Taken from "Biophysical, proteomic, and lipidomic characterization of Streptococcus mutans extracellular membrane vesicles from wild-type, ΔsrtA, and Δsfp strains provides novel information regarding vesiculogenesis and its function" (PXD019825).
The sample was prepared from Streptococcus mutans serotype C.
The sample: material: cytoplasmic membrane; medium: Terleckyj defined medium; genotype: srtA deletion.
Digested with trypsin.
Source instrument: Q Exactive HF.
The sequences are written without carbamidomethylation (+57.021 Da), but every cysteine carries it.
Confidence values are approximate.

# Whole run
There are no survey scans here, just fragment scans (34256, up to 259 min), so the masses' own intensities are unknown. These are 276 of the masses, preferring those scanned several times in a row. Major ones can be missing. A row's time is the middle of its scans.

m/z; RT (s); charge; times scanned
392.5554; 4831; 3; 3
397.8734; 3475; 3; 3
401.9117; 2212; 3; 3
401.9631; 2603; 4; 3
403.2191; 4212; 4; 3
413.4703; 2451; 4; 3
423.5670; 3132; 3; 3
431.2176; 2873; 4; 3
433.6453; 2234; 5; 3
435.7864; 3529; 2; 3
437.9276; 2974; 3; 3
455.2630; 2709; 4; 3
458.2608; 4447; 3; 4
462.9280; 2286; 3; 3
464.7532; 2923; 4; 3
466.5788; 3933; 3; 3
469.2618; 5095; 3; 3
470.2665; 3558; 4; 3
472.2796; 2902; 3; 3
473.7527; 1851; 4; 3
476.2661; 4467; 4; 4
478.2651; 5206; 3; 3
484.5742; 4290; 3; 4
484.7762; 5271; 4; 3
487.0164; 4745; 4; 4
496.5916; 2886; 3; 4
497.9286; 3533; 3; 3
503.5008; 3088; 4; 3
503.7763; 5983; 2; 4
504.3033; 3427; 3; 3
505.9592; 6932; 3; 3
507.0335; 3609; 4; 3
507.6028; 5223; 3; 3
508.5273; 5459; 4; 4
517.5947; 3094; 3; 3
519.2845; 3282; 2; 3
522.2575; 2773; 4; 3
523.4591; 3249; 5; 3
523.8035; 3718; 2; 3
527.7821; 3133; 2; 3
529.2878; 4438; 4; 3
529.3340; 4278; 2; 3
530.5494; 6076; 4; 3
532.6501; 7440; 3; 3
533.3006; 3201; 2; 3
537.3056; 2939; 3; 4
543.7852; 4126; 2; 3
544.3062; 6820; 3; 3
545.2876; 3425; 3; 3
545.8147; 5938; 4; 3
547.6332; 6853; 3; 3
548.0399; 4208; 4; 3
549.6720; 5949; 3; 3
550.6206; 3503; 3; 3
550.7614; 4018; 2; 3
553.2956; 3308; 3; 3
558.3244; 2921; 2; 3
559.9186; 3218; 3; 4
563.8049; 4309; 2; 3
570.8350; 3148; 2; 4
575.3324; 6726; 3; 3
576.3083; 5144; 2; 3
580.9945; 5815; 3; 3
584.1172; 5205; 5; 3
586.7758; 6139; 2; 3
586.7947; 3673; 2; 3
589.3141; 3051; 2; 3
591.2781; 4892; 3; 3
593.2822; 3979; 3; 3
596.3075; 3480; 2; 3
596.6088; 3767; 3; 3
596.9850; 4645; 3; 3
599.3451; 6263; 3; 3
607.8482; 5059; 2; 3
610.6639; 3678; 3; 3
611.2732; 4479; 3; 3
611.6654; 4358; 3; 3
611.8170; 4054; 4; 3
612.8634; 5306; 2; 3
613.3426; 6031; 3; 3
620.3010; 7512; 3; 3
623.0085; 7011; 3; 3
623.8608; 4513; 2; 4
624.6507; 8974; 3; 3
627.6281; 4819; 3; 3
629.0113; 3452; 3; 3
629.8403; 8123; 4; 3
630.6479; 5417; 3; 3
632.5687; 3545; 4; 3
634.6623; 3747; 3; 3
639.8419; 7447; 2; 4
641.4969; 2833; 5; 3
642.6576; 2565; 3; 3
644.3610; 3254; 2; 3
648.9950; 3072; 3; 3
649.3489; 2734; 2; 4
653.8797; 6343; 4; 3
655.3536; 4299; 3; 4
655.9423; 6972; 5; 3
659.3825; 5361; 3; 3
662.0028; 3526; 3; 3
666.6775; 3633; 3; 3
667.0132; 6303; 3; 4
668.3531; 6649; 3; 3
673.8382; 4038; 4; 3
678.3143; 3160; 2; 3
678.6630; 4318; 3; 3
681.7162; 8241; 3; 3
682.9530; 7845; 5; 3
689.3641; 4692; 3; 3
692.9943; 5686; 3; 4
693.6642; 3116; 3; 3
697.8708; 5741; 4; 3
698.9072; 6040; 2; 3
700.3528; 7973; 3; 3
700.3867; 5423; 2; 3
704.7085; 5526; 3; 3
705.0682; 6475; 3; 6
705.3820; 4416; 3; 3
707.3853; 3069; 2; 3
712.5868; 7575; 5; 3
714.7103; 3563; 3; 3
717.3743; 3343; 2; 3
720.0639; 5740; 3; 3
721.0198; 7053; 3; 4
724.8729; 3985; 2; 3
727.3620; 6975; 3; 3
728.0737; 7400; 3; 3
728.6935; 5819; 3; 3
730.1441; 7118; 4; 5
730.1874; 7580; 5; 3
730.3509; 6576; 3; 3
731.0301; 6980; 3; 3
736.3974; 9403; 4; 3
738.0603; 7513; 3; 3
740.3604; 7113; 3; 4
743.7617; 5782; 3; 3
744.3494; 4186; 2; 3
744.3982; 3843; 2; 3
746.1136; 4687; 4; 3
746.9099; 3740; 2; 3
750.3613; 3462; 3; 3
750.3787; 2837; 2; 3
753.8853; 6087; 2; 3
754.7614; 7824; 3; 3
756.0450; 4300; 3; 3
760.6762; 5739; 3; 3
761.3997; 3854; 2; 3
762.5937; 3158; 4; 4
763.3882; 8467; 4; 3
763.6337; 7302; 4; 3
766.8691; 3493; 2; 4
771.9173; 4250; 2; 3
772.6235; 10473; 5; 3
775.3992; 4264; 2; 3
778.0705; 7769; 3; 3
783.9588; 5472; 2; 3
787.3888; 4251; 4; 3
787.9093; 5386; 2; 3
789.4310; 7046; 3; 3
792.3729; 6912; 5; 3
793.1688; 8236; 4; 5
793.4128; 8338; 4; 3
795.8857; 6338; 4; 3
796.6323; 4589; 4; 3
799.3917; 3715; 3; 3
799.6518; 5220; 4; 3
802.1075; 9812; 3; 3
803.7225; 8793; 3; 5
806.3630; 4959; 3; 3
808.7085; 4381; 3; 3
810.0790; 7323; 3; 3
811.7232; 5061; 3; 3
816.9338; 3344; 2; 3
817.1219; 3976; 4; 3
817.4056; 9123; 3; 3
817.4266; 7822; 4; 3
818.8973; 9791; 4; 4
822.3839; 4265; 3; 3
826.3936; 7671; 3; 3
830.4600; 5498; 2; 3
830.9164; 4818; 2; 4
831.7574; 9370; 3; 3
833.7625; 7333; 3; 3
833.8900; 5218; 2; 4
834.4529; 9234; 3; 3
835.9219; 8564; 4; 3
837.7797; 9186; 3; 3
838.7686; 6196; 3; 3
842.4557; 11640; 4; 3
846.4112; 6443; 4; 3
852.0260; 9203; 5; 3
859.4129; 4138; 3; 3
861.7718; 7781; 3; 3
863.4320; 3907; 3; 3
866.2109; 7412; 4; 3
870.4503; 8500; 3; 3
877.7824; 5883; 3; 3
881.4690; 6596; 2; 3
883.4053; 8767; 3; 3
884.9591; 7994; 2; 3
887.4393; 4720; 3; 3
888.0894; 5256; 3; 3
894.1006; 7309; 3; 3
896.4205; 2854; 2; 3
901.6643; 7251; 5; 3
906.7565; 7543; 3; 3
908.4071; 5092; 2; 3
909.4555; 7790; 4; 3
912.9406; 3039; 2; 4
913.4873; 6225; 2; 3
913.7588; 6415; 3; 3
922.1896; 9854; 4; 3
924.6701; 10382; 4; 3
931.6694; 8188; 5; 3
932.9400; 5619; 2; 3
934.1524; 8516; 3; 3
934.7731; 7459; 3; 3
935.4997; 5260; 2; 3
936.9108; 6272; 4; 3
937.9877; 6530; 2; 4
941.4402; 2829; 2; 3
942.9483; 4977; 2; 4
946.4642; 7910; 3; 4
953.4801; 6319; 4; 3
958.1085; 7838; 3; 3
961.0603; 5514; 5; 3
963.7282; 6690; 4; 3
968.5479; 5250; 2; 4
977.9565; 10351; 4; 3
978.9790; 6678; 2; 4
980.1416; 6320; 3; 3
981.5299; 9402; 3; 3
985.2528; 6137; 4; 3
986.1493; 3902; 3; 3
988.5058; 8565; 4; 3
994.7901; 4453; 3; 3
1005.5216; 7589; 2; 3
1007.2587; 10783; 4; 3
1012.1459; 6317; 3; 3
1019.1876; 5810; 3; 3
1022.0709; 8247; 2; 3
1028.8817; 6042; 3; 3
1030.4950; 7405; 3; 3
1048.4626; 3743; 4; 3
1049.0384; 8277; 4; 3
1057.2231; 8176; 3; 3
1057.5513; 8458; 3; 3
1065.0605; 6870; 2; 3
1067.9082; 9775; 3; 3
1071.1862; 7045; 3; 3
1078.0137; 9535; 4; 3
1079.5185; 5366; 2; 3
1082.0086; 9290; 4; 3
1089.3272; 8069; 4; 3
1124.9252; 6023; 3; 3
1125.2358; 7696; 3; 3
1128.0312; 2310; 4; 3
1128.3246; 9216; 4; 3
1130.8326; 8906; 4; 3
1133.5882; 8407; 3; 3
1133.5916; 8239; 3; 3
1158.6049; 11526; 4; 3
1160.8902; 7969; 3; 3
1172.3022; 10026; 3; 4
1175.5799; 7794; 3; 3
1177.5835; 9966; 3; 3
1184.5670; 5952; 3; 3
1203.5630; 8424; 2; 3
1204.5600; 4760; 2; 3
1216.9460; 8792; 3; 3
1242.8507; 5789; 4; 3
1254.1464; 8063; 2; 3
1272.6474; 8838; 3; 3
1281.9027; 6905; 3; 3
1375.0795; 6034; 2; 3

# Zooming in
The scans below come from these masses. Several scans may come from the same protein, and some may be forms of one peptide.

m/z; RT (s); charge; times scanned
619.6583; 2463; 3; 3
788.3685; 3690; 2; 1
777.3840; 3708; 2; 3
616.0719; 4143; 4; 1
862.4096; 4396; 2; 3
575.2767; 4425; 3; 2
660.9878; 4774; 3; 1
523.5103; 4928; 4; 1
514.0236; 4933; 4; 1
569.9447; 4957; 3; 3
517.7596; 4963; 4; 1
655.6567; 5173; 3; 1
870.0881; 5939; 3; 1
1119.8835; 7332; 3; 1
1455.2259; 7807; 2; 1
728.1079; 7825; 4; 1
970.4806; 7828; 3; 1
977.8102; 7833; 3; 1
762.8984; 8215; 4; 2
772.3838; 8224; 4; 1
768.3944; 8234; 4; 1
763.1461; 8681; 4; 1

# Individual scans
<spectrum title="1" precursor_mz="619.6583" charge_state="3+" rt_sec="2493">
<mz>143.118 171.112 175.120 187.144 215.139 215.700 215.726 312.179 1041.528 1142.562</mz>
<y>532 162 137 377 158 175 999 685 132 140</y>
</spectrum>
Ranking: {"GITITSAATTAQWKDHR": "very likely"}
Protein: Elongation factor G (fusA, Q8DVV4)
Peak labels: a2 at 143.118 | b2 at 171.112 | y1 at 175.120 | internal IT-CO at 187.144 | internal IT at 215.139 | y2 at 312.179 | y8 at 1041.528 | y9 at 1142.562

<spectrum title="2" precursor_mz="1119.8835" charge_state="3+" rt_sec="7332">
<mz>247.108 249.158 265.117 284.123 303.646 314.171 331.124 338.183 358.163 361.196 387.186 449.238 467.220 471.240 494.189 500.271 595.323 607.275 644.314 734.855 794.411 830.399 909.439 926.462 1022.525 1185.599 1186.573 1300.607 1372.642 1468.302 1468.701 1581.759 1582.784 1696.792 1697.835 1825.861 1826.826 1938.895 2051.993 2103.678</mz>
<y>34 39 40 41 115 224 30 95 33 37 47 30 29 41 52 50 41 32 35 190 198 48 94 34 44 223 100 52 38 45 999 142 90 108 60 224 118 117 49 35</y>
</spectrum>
Ranking: {"AEIYTNDLGTDILIEDIPADYLDQAKEYR": "near certain"}
Protein: Elongation factor G (fusA, Q8DVV4)
Peak labels: internal YT-H2O at 247.108 | internal YT at 265.117 | internal PAD at 284.123 | b3 at 314.171 | internal TND at 331.124 | y2 at 338.183 | internal IED at 358.163 | internal DLGT at 387.186 | y3 at 467.220 | internal LIED at 471.240 | internal YTND at 494.189 | y4 at 595.323 | y12++ at 734.855 | y6 at 794.411 | y7 at 909.439 | y8 at 1022.525 | y9 at 1185.599 | y10 at 1300.607 | y12 at 1468.701 | y13 at 1581.759 | y14 at 1696.792 | y15 at 1825.861 | y17 at 2051.993

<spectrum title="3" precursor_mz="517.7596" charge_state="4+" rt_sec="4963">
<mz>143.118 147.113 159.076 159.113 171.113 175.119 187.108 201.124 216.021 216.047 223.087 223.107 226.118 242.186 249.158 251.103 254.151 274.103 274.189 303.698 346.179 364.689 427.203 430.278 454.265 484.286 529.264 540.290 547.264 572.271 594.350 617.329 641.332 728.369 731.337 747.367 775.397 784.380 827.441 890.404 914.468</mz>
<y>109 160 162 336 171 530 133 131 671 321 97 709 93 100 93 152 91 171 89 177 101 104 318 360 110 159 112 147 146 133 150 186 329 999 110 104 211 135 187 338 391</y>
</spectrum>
Ranking: {"MDKIGADFLYSVSTLHDR": "very likely"}
Protein: Elongation factor G (fusA, Q8DVV4)
Peak labels: y1 at 175.119 | y6++ at 364.689 | y3 at 427.203 | y4 at 540.290 | y5 at 641.332 | y6 at 728.369 | b7 at 731.337 | y7 at 827.441 | y8 at 914.468

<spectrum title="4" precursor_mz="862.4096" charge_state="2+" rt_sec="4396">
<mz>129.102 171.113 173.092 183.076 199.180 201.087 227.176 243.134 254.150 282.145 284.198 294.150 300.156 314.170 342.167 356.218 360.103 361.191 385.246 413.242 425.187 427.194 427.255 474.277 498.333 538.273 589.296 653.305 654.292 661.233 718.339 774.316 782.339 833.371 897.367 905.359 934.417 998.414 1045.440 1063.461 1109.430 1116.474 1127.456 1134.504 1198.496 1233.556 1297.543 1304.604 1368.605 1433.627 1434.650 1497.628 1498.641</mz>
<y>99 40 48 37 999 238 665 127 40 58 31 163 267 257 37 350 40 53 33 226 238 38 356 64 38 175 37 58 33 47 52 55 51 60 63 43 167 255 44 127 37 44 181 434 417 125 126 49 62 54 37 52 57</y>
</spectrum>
Ranking: {"LIEAVAETDEDLMM[+15.9949]K": "very likely"}
Protein: Elongation factor G (fusA, Q8DVV4)
Peak labels: y1-H2O at 129.102 | internal AV at 171.113 | internal EA-CO at 173.092 | internal EA-H2O at 183.076 | a2 at 199.180 | internal EA at 201.087 | b2 at 227.176 | internal IE at 243.134 | internal EAV-H2O at 282.145 | y2 at 294.150 | internal EAV at 300.156 | internal IEA at 314.170 | b3 at 356.218 | internal DED at 360.103 | y3-CH4SO at 361.191 | internal IEAV at 413.242 | y3 at 425.187 | b4 at 427.255 | y4-CH4SO at 474.277 | y4 at 538.273 | y5 at 653.305 | y6-CH4SO at 718.339 | y6 at 782.339 | y7-CH4SO at 833.371 | y7 at 897.367 | y8-CH4SO at 934.417 | y8 at 998.414 | y9-CH4SO at 1063.461 | y9 at 1127.456 | y10-CH4SO at 1134.504 | y10 at 1198.496 | y12-CH4SO at 1304.604 | y12 at 1368.605 | y13 at 1497.628 | y13 isotope at 1498.641

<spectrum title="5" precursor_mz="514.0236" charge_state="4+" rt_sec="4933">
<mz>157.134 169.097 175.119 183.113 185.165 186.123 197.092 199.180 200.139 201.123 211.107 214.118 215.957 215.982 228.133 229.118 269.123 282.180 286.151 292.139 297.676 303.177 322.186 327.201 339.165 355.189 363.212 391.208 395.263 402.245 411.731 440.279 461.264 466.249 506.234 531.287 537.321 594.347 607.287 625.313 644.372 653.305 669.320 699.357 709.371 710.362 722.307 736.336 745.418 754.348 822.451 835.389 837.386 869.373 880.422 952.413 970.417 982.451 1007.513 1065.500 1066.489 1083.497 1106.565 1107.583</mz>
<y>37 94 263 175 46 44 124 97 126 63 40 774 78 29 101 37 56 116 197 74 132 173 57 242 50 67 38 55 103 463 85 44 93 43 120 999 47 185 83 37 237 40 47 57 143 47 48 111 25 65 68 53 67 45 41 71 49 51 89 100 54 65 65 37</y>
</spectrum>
Ranking: {"VNIIDTPGHVDFTIEVQR": "near certain"}
Protein: Elongation factor G (fusA, Q8DVV4)
Peak labels: y1 at 175.119 | a2 at 186.123 | b2-NH3 at 197.092 | internal NI-CO at 200.139 | internal ID-CO at 201.123 | b2 at 214.118 | internal NI at 228.133 | internal ID at 229.118 | y2-NH3 at 286.151 | internal PGH at 292.139 | y2 at 303.177 | b3 at 327.201 | internal PGHV at 391.208 | y3 at 402.245 | internal PGHVD at 506.234 | y4 at 531.287 | y5 at 644.372 | internal PGHVDF at 653.305 | y12++ at 699.357 | y6 at 745.418 | y8 at 1007.513

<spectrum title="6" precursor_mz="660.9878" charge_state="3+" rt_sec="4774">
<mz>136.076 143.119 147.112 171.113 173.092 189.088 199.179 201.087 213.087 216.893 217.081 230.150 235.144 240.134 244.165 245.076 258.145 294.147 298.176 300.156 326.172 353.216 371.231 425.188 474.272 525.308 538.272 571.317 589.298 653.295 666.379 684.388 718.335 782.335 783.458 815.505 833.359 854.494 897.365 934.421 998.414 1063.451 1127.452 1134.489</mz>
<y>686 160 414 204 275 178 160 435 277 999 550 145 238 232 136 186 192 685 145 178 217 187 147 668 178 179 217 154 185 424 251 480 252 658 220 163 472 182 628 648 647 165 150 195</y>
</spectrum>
Against scan 4, the neutral mass is about 257.14 Da heavier. Shared peaks include scan 4's y2, y3, y4, y5, y6, y7, y8 and y9. Moved by the same mass: that scan's b4 to 684.388 (b6 here).
Ranking: {"EKLIEAVAETDEDLMM[+15.9949]K": "very likely"}
Protein: Elongation factor G (fusA, Q8DVV4)
Peak labels: internal AV-CO at 143.119 | y1 at 147.112 | internal AV at 171.113 | internal EA-CO at 173.092 | internal TD-CO at 189.088 | internal EA at 201.087 | internal TD at 217.081 | a2 at 230.150 | b2-H2O at 240.134 | internal DE at 245.076 | b2 at 258.145 | y2 at 294.147 | b5-H2O++ at 298.176 | internal EAV at 300.156 | b3-H2O at 353.216 | b3 at 371.231 | y3 at 425.188 | y4-CH4SO at 474.272 | y4 at 538.272 | y5-CH4SO at 589.298 | y5 at 653.295 | b6-H2O at 666.379 | b6 at 684.388 | y6 at 782.335 | b7 at 783.458 | b8 at 854.494 | y7 at 897.365 | y8-CH4SO at 934.421 | y8 at 998.414 | y9-CH4SO at 1063.451 | y9 at 1127.452 | y10-CH4SO at 1134.489

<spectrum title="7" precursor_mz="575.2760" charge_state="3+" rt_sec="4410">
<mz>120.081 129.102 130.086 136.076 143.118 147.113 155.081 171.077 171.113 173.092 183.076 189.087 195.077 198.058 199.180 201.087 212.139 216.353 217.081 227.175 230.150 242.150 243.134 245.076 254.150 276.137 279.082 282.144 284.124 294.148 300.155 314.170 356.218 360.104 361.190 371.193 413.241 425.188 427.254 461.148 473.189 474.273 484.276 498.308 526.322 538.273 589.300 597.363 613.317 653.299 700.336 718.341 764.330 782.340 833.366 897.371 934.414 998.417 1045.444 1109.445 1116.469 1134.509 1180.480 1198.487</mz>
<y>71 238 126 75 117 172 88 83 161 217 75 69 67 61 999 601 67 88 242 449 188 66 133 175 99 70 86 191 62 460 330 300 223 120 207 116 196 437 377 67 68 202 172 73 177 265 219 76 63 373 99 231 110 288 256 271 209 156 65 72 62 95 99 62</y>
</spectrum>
The same neutral mass as scan 4, at another charge and at about the same time. Recurring here: scan 4's y2, y3, y4, y5, y6, y7, y8 and y10.
Ranking: {"LIEAVAETDEDLMM[+15.9949]K": "near certain"}
Protein: Elongation factor G (fusA, Q8DVV4)
Peak labels: y1-H2O at 129.102 | y1-NH3 at 130.086 | internal AV-CO at 143.118 | y1 at 147.113 | internal AV at 171.113 | internal EA-CO at 173.092 | internal EA-H2O at 183.076 | internal TD-CO at 189.087 | a2 at 199.180 | internal EA at 201.087 | internal TD at 217.081 | b2 at 227.175 | y2-CH4SO at 230.150 | internal AVA at 242.150 | internal IE at 243.134 | internal DE at 245.076 | y2-H2O at 276.137 | internal MM[+15.9949] at 279.082 | internal EAV-H2O at 282.144 | y2 at 294.148 | internal EAV at 300.155 | internal IEA at 314.170 | b3 at 356.218 | internal DED at 360.104 | y3-CH4SO at 361.190 | internal EAVA at 371.193 | internal IEAV at 413.241 | y3 at 425.188 | b4 at 427.254 | internal TDED at 461.148 | internal DEDL at 473.189 | y4-CH4SO at 474.273 | b5 at 526.322 | y4 at 538.273 | y5-CH4SO at 589.300 | b6 at 597.363 | y5 at 653.299 | y6-CH4SO at 718.341 | y6-H2O at 764.330 | y6 at 782.340 | y7-CH4SO at 833.366 | y7 at 897.371 | y8-CH4SO at 934.414 | y8 at 998.417 | y9-H2O at 1109.445 | y10-H2O at 1180.480 | y10 at 1198.487

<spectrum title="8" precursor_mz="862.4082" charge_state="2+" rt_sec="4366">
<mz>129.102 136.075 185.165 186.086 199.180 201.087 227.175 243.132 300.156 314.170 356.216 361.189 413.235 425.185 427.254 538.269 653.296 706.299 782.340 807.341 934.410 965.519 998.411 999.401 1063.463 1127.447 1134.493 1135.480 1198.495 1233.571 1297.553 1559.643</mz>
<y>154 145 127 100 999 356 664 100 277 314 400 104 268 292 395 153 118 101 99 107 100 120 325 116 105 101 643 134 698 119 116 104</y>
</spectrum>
The same precursor as scan 4. The peaks in common include that scan's b4, y3, y4, y5, y6, y8, y9 and y10.
Ranking: {"LIEAVAETDEDLMM[+15.9949]K": "toss-up", "LIEAVAETDEDLM[+15.9949]MK": "toss-up"}
Protein: Elongation factor G (fusA, Q8DVV4)
Peak labels, taking the likeliest candidate: y1-H2O at 129.102 | a2 at 199.180 | internal EA at 201.087 | b2 at 227.175 | internal IE at 243.132 | internal EAV at 300.156 | internal IEA at 314.170 | b3 at 356.216 | y3-CH4SO at 361.189 | internal IEAV at 413.235 | y3 at 425.185 | b4 at 427.254 | y4 at 538.269 | y5 at 653.296 | y6 at 782.340 | y8-CH4SO at 934.410 | y8 at 998.411 | y9 at 1127.447 | y10-CH4SO at 1134.493 | y10 at 1198.495 | y11 at 1297.553

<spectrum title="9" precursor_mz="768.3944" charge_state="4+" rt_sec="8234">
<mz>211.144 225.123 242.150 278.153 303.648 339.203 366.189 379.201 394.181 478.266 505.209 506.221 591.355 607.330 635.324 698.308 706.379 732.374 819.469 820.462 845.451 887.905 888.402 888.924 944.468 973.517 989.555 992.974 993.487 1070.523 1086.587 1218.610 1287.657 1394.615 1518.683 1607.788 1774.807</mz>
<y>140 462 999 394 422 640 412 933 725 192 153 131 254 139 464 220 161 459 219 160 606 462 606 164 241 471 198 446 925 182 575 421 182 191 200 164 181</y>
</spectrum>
Ranking: {"LQANAHPIQLPIGAEDDFEGIIDLVTMK plus a sodium ion in place of a proton (+21.982 Da), site not determined": "very likely"}
Protein: Elongation factor G (fusA, Q8DVV4)
Peak labels: internal PI at 211.144 | b2-NH3 at 225.123 | b2 at 242.150 | y2 at 278.153 | internal PIQ at 339.203 | y3 at 379.201 | internal ANAH at 394.181 | y4 at 478.266 | y5 at 591.355 | a6 at 607.330 | b6 at 635.324 | y6 at 706.379 | b7 at 732.374 | y7 at 819.469 | b8 at 845.451 | y16++ at 887.905 | y16++ isotope at 888.402 | y17++ at 944.468 | b9 at 973.517 | y9 at 989.555 | y18++ at 992.974 | b10 at 1086.587 | y22++ at 1218.610 | y11 at 1287.657 | y16 at 1774.807

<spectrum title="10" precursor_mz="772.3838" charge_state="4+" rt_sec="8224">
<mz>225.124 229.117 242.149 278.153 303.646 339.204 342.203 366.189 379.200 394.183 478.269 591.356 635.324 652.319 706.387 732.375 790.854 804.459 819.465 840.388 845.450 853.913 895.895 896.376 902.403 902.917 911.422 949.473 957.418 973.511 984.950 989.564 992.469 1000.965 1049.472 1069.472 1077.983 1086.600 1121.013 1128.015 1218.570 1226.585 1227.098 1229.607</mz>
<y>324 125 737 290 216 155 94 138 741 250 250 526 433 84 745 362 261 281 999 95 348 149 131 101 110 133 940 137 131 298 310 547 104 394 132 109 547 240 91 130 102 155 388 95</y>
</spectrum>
Against scan 9, the neutral mass is about 15.96 Da heavier. Shared peaks include scan 9's b10, y2, y3, y4, y5, y6, y7 and y9. Shifted by that mass, divided by the ion's charge: that scan's y16++ to 895.895, y18++ to 1000.965, y22++ to 1226.585.
Ranking: {"LQANAHPIQLPIGAEDDFEGIIDLVTMK with a calcium ion in place of two protons (+37.947 Da); the site is not settled": "very likely"}
Protein: Elongation factor G (fusA, Q8DVV4)
Peak labels: b2-NH3 at 225.124 | internal ID at 229.117 | b2 at 242.149 | y2 at 278.153 | internal PIQ at 339.204 | internal IID at 342.203 | y3 at 379.200 | internal ANAH at 394.183 | y4 at 478.269 | y5 at 591.356 | b6 at 635.324 | y6 at 706.387 | b7 at 732.375 | y7 at 819.465 | b8 at 845.450 | b16++ at 853.913 | y16++ at 895.895 | b17-H2O++ at 902.403 | b17-NH3++ at 902.917 | b17++ at 911.422 | b9 at 973.511 | b18++ at 984.950 | y9 at 989.564 | y18++ at 1000.965 | b19++ at 1049.472 | b20-NH3++ at 1069.472 | b20++ at 1077.983 | b10 at 1086.600 | y22++ at 1226.585

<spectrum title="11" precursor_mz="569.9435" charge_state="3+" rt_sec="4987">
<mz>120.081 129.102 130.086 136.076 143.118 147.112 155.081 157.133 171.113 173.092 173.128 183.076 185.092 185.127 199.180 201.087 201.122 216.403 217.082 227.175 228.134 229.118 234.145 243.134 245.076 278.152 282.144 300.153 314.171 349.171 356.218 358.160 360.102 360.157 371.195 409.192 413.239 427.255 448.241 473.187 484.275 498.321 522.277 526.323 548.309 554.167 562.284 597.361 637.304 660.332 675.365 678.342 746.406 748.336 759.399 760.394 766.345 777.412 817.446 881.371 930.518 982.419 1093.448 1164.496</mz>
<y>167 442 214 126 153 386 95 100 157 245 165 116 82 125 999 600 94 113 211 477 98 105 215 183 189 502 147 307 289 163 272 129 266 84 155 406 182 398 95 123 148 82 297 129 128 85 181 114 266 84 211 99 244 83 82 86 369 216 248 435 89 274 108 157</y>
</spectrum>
Against scan 4, the neutral mass is about 16.00 Da lighter. The peaks in common include scan 4's b2, b3 and b4. Moved by the same mass: that scan's y2 to 278.152, y3 to 409.192, y4 to 522.277, y5 to 637.304, y6 to 766.345.
Ranking: {"LIEAVAETDEDLMMK": "near certain"}
Protein: Elongation factor G (fusA, Q8DVV4)
Peak labels: y1-H2O at 129.102 | y1-NH3 at 130.086 | internal AV-CO at 143.118 | y1 at 147.112 | internal AV at 171.113 | internal EA-CO at 173.092 | internal EA-H2O at 183.076 | a2 at 199.180 | internal EA at 201.087 | internal DL-CO at 201.122 | internal TD at 217.082 | b2 at 227.175 | internal DL at 229.118 | internal IE at 243.134 | internal DE at 245.076 | y2 at 278.152 | internal EAV-H2O at 282.144 | internal EAV at 300.153 | internal IEA at 314.171 | b3 at 356.218 | internal EDL at 358.160 | internal DED at 360.102 | internal DLM at 360.157 | y3 at 409.192 | internal IEAV at 413.239 | b4 at 427.255 | internal DEDL at 473.187 | y4 at 522.277 | b5 at 526.323 | b6 at 597.361 | y5 at 637.304 | y6-H2O at 748.336 | y6 at 766.345 | y7 at 881.371 | y8 at 982.419 | y9-H2O at 1093.448 | y10-H2O at 1164.496

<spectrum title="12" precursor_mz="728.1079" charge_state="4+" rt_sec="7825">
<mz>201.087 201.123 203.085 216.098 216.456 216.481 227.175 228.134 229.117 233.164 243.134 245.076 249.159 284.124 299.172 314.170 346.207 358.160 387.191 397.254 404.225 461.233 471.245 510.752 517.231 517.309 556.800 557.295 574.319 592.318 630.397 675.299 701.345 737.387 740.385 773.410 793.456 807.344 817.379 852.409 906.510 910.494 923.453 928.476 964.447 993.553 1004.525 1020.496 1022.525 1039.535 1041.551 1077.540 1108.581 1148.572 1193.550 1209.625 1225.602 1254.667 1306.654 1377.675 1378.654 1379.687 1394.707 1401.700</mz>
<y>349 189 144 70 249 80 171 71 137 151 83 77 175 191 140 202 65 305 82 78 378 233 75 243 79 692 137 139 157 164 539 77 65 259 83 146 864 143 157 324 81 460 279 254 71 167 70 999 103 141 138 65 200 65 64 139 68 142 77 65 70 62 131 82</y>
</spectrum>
Compared with scan 2, the neutral mass is about 448.23 Da lighter. The peaks in common include that scan's b3. Shifted by that mass, divided by the ion's charge: that scan's y9 to 737.387 (y6 here), y12 to 1020.496 (y9 here), y12++ to 510.752 (y9++ here).
Ranking: {"AEIYTNDLGTDILIEDIPADYLDQAK": "very likely"}
Protein: Elongation factor G (fusA, Q8DVV4)
Peak labels: b2 at 201.087 | y2-NH3 at 201.123 | internal PAD at 284.124 | b3 at 314.170 | y3 at 346.207 | internal IED at 358.160 | y4 at 461.233 | internal LIED at 471.245 | y9++ at 510.752 | y5-NH3 at 557.295 | y5 at 574.319 | b6-NH3 at 675.299 | y6 at 737.387 | b7 at 807.344 | y7 at 852.409 | y8 at 923.453 | y9 at 1020.496 | b13-H2O at 1401.700
Likely co-fragmented peptide: AINLKEGDSLAAAFIANTDSIYILTQR [z=4] - b3 at 299.172 | y3 at 404.225 | y4 at 517.309 | y5 at 630.397 | y6 at 793.456 | b9 at 928.476 | b10 at 1041.551 | b13 at 1254.667

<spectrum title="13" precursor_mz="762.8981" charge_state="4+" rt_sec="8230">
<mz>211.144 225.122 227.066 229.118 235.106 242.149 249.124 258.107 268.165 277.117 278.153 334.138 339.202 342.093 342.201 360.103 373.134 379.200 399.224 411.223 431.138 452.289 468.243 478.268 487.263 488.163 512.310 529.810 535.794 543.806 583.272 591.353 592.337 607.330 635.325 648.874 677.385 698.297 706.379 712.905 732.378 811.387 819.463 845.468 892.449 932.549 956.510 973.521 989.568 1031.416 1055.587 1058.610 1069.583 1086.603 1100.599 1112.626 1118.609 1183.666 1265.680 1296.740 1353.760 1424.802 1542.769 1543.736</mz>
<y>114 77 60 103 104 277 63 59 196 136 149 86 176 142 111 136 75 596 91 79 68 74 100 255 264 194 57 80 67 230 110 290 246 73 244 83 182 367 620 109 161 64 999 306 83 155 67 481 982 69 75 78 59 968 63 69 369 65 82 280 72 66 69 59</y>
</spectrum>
Compared with scan 9, the neutral mass is about 21.99 Da lighter. Recurring here: scan 9's b10, y2, y3, y4, y5, y6, y7 and y9. Moved by the same mass: scan 9's y11 to 1265.680.
Ranking: {"LQANAHPIQLPIGAEDDFEGIIDLVTMK": "near certain"}
Protein: Elongation factor G (fusA, Q8DVV4)
Peak labels: internal PI at 211.144 | b2-NH3 at 225.122 | internal ID at 229.118 | b2 at 242.149 | internal FE-CO at 249.124 | internal GAE at 258.107 | internal PIG at 268.165 | internal FE at 277.117 | y2 at 278.153 | internal FEG at 334.138 | internal PIQ at 339.202 | internal EDD-H2O at 342.093 | internal IID at 342.201 | internal EDD at 360.103 | internal GAED at 373.134 | y3 at 379.200 | internal GIID at 399.224 | internal AEDD at 431.138 | internal PIQL at 452.289 | internal PIGAE at 468.243 | y4 at 478.268 | b9++ at 487.263 | b10++ at 543.806 | internal PIGAED at 583.272 | y5 at 591.353 | b11++ at 592.337 | a6 at 607.330 | b6 at 635.325 | b12++ at 648.874 | b13++ at 677.385 | y6 at 706.379 | b14++ at 712.905 | b7 at 732.378 | y7 at 819.463 | b8 at 845.468 | b17++ at 892.449 | y8 at 932.549 | b9 at 973.521 | y9 at 989.568 | a10 at 1058.610 | b10-NH3 at 1069.583 | b10 at 1086.603 | y10-H2O at 1100.599 | y10 at 1118.609 | b11 at 1183.666 | y11 at 1265.680 | b12 at 1296.740 | b13 at 1353.760 | b14 at 1424.802

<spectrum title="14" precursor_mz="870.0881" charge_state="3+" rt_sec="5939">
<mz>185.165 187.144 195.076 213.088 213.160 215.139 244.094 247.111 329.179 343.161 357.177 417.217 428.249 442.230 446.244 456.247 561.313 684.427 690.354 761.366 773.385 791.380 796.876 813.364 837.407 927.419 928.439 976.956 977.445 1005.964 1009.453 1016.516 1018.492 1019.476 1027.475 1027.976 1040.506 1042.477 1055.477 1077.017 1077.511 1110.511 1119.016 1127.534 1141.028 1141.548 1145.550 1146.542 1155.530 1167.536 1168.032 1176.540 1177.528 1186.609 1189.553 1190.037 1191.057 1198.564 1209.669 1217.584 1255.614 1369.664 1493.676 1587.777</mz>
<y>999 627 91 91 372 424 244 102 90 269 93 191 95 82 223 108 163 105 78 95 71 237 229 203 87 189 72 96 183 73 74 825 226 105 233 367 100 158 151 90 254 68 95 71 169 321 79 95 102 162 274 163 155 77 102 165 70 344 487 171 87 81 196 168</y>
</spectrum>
Ranking: {"VLDGAVTVLDAQSGVEPQTETVWR with a calcium ion in place of two protons (+37.947 Da); the site is not settled": "toss-up"}
Protein: Elongation factor G (fusA, Q8DVV4), if the peptide is right
Peak labels: a2 at 185.165 | b2 at 213.160 | internal DGA at 244.094 | internal GAVT at 329.179 | internal DGAV at 343.161 | internal LDGA at 357.177 | a5 at 428.249 | b5 at 456.247 | y4 at 561.313 | y5 at 690.354 | y6-H2O at 773.385 | y16++ at 927.419 | y17++ at 976.956 | y8 at 1016.516 | y18-H2O++ at 1018.492 | y18++ at 1027.475 | y18++ isotope at 1027.976 | y19++ at 1077.017 | y9-H2O at 1127.534 | y21++ at 1141.028 | y9 at 1145.550 | y22-H2O++ at 1189.553 | y22-NH3++ at 1190.037 | y22++ at 1198.564 | y14 at 1587.777

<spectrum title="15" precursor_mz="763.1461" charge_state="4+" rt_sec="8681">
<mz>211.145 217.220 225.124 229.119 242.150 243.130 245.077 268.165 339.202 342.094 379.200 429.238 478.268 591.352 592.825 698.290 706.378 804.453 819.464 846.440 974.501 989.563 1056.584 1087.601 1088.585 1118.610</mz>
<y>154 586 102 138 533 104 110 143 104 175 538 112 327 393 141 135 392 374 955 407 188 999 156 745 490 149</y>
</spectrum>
Against scan 13, this peptide measures about 0.99 Da heavier. The peaks in common include scan 13's b2, y3, y4, y5, y6, y7, y9 and y10. Shifted by that mass, divided by the ion's charge: scan 13's b9 to 974.501, b11++ to 592.825.
Ranking: {"LQAN[+0.9840]AHPIQLPIGAEDDFEGIIDLVTMK": "likely", "LQANAHPIQ[+0.9840]LPIGAEDDFEGIIDLVTMK": "long shot"}
Protein: Elongation factor G (fusA, Q8DVV4), if the peptide is right
Peak labels, taking the likeliest candidate: internal PI at 211.145 | b2-NH3 at 225.124 | internal ID at 229.119 | b2 at 242.150 | internal ED at 245.077 | internal PIG at 268.165 | internal PIQ at 339.202 | y3 at 379.200 | y4 at 478.268 | y5 at 591.352 | b11++ at 592.825 | y6 at 706.378 | y7 at 819.464 | b8 at 846.440 | b9 at 974.501 | y9 at 989.563 | y10 at 1118.610

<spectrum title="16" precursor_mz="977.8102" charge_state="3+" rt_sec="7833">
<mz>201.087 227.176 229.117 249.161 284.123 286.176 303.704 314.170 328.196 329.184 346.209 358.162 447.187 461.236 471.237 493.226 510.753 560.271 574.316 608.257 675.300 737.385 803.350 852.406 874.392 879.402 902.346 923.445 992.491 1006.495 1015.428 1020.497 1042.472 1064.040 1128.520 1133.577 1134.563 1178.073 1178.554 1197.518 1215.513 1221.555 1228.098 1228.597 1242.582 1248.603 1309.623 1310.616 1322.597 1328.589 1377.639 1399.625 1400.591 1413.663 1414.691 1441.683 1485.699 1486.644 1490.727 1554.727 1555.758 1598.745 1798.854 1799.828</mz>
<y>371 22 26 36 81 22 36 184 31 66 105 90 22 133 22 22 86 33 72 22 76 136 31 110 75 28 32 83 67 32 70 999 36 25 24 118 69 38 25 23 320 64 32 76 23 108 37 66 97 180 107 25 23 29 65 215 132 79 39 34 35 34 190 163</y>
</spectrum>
Compared with scan 12, this peptide measures about 22.01 Da heavier. The peaks in common include scan 12's y3, y4, y5, y6, y7, y8, y9 and y9++.
Ranking: {"AEIYTNDLGTDILIEDIPADYLDQAK and a sodium ion in place of a proton (+21.982 Da), position not fixed by the fragments": "very likely"}
Protein: Elongation factor G (fusA, Q8DVV4)
Peak labels: b2 at 201.087 | internal IL at 227.176 | internal DL at 229.117 | internal PAD at 284.123 | a3 at 286.176 | b3 at 314.170 | y3-H2O at 328.196 | y3-NH3 at 329.184 | y3 at 346.209 | internal IED at 358.162 | internal PADY at 447.187 | y4 at 461.236 | y9++ at 510.753 | b5-H2O at 560.271 | y5 at 574.316 | b6-NH3 at 675.300 | y6 at 737.385 | y7 at 852.406 | y8 at 923.445 | y18++ at 1006.495 | y9 at 1020.497 | y10 at 1133.577 | b11-H2O at 1197.518 | b11 at 1215.513 | y22++ at 1228.098 | y22++ isotope at 1228.597 | y11 at 1248.603 | y23++ at 1309.623 | b12 at 1328.589 | y12 at 1377.639 | b13 at 1441.683 | y13 at 1490.727 | b16 at 1798.854

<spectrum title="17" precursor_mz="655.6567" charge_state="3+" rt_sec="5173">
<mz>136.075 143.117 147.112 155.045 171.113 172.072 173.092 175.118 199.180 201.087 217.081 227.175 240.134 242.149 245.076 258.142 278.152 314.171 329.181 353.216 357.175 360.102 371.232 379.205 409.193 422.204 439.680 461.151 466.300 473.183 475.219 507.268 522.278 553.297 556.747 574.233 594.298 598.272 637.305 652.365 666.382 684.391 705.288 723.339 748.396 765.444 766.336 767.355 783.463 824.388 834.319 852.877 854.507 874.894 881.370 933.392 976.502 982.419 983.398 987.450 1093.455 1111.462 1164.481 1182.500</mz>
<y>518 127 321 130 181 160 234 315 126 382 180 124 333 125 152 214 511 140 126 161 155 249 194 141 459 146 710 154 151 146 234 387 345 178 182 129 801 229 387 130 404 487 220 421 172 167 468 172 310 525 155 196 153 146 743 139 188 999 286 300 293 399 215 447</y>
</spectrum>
Against scan 6, this peptide measures about 15.99 Da lighter. Shared peaks include scan 6's b2, b3, b6, b7, b8 and y1. Shifted by that mass: scan 6's y2 to 278.152, y3 to 409.193, y4 to 522.278, y5 to 637.305, y6 to 766.336.
Ranking: {"EKLIEAVAETDEDLMMK": "near certain"}
Protein: Elongation factor G (fusA, Q8DVV4)
Peak labels: internal AV-CO at 143.117 | y1 at 147.112 | internal AV at 171.113 | internal EA-CO at 173.092 | internal LI-CO at 199.180 | internal EA at 201.087 | internal TD at 217.081 | internal LI at 227.175 | b2-H2O at 240.134 | internal AVA at 242.149 | internal DE at 245.076 | b2 at 258.142 | y2 at 278.152 | internal IEA at 314.171 | b3-H2O at 353.216 | internal DED at 360.102 | b3 at 371.232 | y3 at 409.193 | internal TDED at 461.151 | b4-H2O at 466.300 | internal DEDL at 473.183 | y4 at 522.278 | y5 at 637.305 | b6-H2O at 666.382 | b6 at 684.391 | b7-H2O at 765.444 | y6 at 766.336 | b7 at 783.463 | b8 at 854.507 | y7 at 881.370 | y8 at 982.419 | y9-H2O at 1093.455 | y9 at 1111.462 | y10-H2O at 1164.481 | y10 at 1182.500

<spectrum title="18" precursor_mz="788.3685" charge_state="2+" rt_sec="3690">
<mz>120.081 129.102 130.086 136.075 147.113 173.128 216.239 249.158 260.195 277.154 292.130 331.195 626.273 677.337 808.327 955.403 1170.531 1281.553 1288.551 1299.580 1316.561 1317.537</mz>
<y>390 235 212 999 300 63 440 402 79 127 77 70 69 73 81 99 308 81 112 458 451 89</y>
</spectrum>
Ranking: {"YLEGEEITETELK with a sodium ion in place of a proton (+21.982 Da) (unlocalised)": "toss-up"}
Protein: Elongation factor G (fusA, Q8DVV4), if the peptide is right
Peak labels: y1-H2O at 129.102 | y1-NH3 at 130.086 | Imm-Y at 136.075 | y1 at 147.113 | a2 at 249.158 | y2 at 260.195 | b2 at 277.154 | y10 at 1170.531 | a11 at 1288.551 | y11 at 1299.580 | b11 at 1316.561

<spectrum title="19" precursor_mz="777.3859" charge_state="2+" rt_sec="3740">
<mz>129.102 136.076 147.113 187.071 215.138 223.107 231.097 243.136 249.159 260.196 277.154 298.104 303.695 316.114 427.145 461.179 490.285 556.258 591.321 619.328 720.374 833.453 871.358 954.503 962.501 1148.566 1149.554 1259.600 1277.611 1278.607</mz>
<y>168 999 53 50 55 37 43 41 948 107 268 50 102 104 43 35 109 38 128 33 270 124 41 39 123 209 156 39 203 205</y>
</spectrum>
Ranking: {"YLEGEEITETELK": "near certain"}
Protein: Elongation factor G (fusA, Q8DVV4)
Peak labels: y1-H2O at 129.102 | Imm-Y at 136.076 | y1 at 147.113 | internal EG at 187.071 | internal IT at 215.138 | internal TE at 231.097 | a2 at 249.159 | y2 at 260.196 | b2 at 277.154 | internal EGE-H2O at 298.104 | internal EGE at 316.114 | y4 at 490.285 | y5 at 619.328 | y6 at 720.374 | y7 at 833.453 | y8 at 962.501 | y10 at 1148.566 | y11-H2O at 1259.600 | y11 at 1277.611 | y11 isotope at 1278.607

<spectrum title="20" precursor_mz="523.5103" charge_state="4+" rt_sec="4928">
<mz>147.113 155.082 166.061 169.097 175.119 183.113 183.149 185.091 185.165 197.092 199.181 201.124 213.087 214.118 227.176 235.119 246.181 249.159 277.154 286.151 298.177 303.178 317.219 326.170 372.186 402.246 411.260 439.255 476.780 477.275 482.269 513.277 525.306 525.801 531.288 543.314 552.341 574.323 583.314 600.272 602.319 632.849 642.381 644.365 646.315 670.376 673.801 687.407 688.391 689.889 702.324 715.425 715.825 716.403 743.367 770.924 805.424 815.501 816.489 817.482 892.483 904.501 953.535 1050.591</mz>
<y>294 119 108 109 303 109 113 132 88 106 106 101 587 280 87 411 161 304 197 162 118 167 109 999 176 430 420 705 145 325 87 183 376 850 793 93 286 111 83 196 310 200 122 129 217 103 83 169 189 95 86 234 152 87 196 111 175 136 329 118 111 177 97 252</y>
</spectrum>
Ranking: {"VNIIDTPGHVDFTIEVQR with a calcium ion in place of two protons (+37.947 Da); the site is not settled": "toss-up"}
Protein: Elongation factor G (fusA, Q8DVV4), if the peptide is right
Peak labels: y1 at 175.119 | b2-NH3 at 197.092 | b2 at 214.118 | y2-NH3 at 286.151 | y2 at 303.178 | y3 at 402.246 | y4-H2O at 513.277 | y4 at 531.288 | b11++ at 600.272 | y5 at 644.365 | b12++ at 673.801 | y7 at 892.483

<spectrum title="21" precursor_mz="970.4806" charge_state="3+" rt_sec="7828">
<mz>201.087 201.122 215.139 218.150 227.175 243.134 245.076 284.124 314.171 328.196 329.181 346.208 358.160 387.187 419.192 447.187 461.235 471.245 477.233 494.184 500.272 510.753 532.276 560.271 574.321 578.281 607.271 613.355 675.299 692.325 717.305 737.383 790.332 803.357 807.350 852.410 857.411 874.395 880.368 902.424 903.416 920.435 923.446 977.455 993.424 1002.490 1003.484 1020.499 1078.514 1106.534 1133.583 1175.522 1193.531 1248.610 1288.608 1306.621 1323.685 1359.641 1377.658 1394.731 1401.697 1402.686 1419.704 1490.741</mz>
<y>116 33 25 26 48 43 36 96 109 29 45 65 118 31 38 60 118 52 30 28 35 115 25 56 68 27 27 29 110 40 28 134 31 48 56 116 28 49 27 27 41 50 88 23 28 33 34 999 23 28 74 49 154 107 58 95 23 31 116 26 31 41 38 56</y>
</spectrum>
Same neutral mass as scan 12, in a different charge state and at about the same time. The peaks in common include that scan's y3, y4, y5, y6, y7, y8, y9 and y9++.
Ranking: {"AEIYTNDLGTDILIEDIPADYLDQAK": "near certain"}
Protein: Elongation factor G (fusA, Q8DVV4)
Peak labels: b2 at 201.087 | y2-NH3 at 201.122 | internal EI-CO at 215.139 | y2 at 218.150 | internal IL at 227.175 | internal EI at 243.134 | internal ED at 245.076 | internal PAD at 284.124 | b3 at 314.171 | y3-H2O at 328.196 | y3-NH3 at 329.181 | y3 at 346.208 | internal IED at 358.160 | internal DLGT at 387.187 | internal PADY at 447.187 | y4 at 461.235 | internal LIED at 471.245 | b4 at 477.233 | internal YTND at 494.184 | y9++ at 510.753 | b5-H2O at 560.271 | y5 at 574.321 | b5 at 578.281 | b6-NH3 at 675.299 | b6 at 692.325 | y6 at 737.383 | b7-NH3 at 790.332 | b7 at 807.350 | y7 at 852.410 | b8-H2O at 902.424 | b8-NH3 at 903.416 | b8 at 920.435 | y8 at 923.446 | b9 at 977.455 | y9-H2O at 1002.490 | y9 at 1020.499 | b10 at 1078.514 | y10 at 1133.583 | b11-H2O at 1175.522 | b11 at 1193.531 | y11 at 1248.610 | b12-H2O at 1288.608 | b12 at 1306.621 | y12-H2O at 1359.641 | y12 at 1377.658 | b13-H2O at 1401.697 | b13-NH3 at 1402.686 | b13 at 1419.704 | y13 at 1490.741

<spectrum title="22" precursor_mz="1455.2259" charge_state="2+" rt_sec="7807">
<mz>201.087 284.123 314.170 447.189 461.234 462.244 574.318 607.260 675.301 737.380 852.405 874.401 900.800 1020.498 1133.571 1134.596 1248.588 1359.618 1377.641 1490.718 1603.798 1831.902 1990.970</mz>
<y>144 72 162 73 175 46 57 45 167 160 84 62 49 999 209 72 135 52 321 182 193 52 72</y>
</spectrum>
The same neutral mass as scan 21, at another charge and at about the same time. Shared peaks include scan 21's y5, y6, y7, y9, y10, y11, y12 and y13.
Ranking: {"AEIYTNDLGTDILIEDIPADYLDQAK": "near certain"}
Protein: Elongation factor G (fusA, Q8DVV4)
Peak labels: b2 at 201.087 | internal PAD at 284.123 | b3 at 314.170 | y4 at 461.234 | y5 at 574.318 | b6-NH3 at 675.301 | y6 at 737.380 | y7 at 852.405 | y9 at 1020.498 | y10 at 1133.571 | y11 at 1248.588 | y12-H2O at 1359.618 | y12 at 1377.641 | y13 at 1490.718 | y14 at 1603.798 | y16 at 1831.902

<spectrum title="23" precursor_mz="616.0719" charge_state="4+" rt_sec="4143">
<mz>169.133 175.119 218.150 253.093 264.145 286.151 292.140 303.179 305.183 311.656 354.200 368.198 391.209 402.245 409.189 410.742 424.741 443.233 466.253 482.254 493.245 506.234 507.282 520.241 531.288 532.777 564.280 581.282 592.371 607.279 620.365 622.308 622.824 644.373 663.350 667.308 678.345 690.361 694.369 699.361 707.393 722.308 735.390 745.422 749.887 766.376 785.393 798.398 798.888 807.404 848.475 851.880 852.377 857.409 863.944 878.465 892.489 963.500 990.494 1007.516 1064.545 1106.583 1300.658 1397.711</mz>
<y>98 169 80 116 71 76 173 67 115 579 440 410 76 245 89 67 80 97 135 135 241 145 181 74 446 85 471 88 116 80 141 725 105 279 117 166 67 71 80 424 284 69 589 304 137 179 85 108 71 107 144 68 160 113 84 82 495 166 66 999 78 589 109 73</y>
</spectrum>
Relative to scan 5, the neutral mass is about 408.19 Da heavier. Shared peaks include that scan's y1, y2, y3, y4, y5, y6, y8 and y12++. Shifted by that mass: that scan's b2 to 622.308 (b5 here), b3 to 735.390 (b6 here).
Ranking: {"DHRVNIIDTPGHVDFTIEVQR": "near certain"}
Protein: Elongation factor G (fusA, Q8DVV4)
Peak labels: y1 at 175.119 | b2 at 253.093 | y2-NH3 at 286.151 | internal PGH at 292.140 | y2 at 303.179 | b5++ at 311.656 | b6++ at 368.198 | internal PGHV at 391.209 | y3 at 402.245 | b7++ at 424.741 | b8++ at 482.254 | internal PGHVD at 506.234 | internal HRVN at 507.282 | y4 at 531.288 | b9++ at 532.777 | b5 at 622.308 | y5 at 644.373 | b12++ at 678.345 | y12-H2O++ at 690.361 | y12++ at 699.361 | a6 at 707.393 | b6 at 735.390 | y6 at 745.422 | y13++ at 749.887 | b14++ at 785.393 | y14-H2O++ at 798.398 | y14-NH3++ at 798.888 | y14++ at 807.404 | b7 at 848.475 | y15++ at 863.944 | y7 at 892.489 | b8 at 963.500 | y8-NH3 at 990.494 | y8 at 1007.516 | b9 at 1064.545 | y9 at 1106.583 | y11 at 1300.658 | y12 at 1397.711

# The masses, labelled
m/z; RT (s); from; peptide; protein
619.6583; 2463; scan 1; GITITSAATTAQWKDHR; fusA
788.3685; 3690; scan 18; YLEGEEITETELK plus a sodium ion in place of a proton (+21.982 Da), site not determined (only a guess); fusA, if the peptide is right
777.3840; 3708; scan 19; YLEGEEITETELK; fusA
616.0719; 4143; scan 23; DHRVNIIDTPGHVDFTIEVQR; fusA
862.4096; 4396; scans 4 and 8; LIEAVAETDEDLMM[+15.9949]K; fusA
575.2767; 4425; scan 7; LIEAVAETDEDLMM[+15.9949]K; fusA
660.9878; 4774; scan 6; EKLIEAVAETDEDLMM[+15.9949]K; fusA
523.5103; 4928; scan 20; VNIIDTPGHVDFTIEVQR plus a calcium ion in place of two protons (+37.947 Da), site not determined (only a guess); fusA, if the peptide is right
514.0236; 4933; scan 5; VNIIDTPGHVDFTIEVQR; fusA
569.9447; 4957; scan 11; LIEAVAETDEDLMMK; fusA
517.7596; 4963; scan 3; MDKIGADFLYSVSTLHDR; fusA
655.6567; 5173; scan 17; EKLIEAVAETDEDLMMK; fusA
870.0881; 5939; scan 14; VLDGAVTVLDAQSGVEPQTETVWR and a calcium ion in place of two protons (+37.947 Da), position not fixed by the fragments (only a guess); fusA, if the peptide is right
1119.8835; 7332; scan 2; AEIYTNDLGTDILIEDIPADYLDQAKEYR; fusA
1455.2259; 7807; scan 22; AEIYTNDLGTDILIEDIPADYLDQAK; fusA
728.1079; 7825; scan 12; AEIYTNDLGTDILIEDIPADYLDQAK; fusA
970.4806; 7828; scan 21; AEIYTNDLGTDILIEDIPADYLDQAK; fusA
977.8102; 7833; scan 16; AEIYTNDLGTDILIEDIPADYLDQAK plus a sodium ion in place of a proton (+21.982 Da), site not determined; fusA
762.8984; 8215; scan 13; LQANAHPIQLPIGAEDDFEGIIDLVTMK; fusA
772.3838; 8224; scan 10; LQANAHPIQLPIGAEDDFEGIIDLVTMK and a calcium ion in place of two protons (+37.947 Da), position not fixed by the fragments; fusA
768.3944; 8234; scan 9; LQANAHPIQLPIGAEDDFEGIIDLVTMK with a sodium ion in place of a proton (+21.982 Da) (unlocalised); fusA
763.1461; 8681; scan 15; LQAN[+0.9840]AHPIQLPIGAEDDFEGIIDLVTMK (uncertain); fusA, if the peptide is right

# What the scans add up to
- Scans 1, 2, 3, 4, 5, 6, 7, 8, 9, 10, 11, 12, 13, 16, 17, 19, 21, 22 and 23: 10 peptides of Elongation factor G (fusA, Q8DVV4). These scans cover residues 60-94 and 137-241 of its 693 residues. Scans 14, 15, 18 and 20 may belong here too.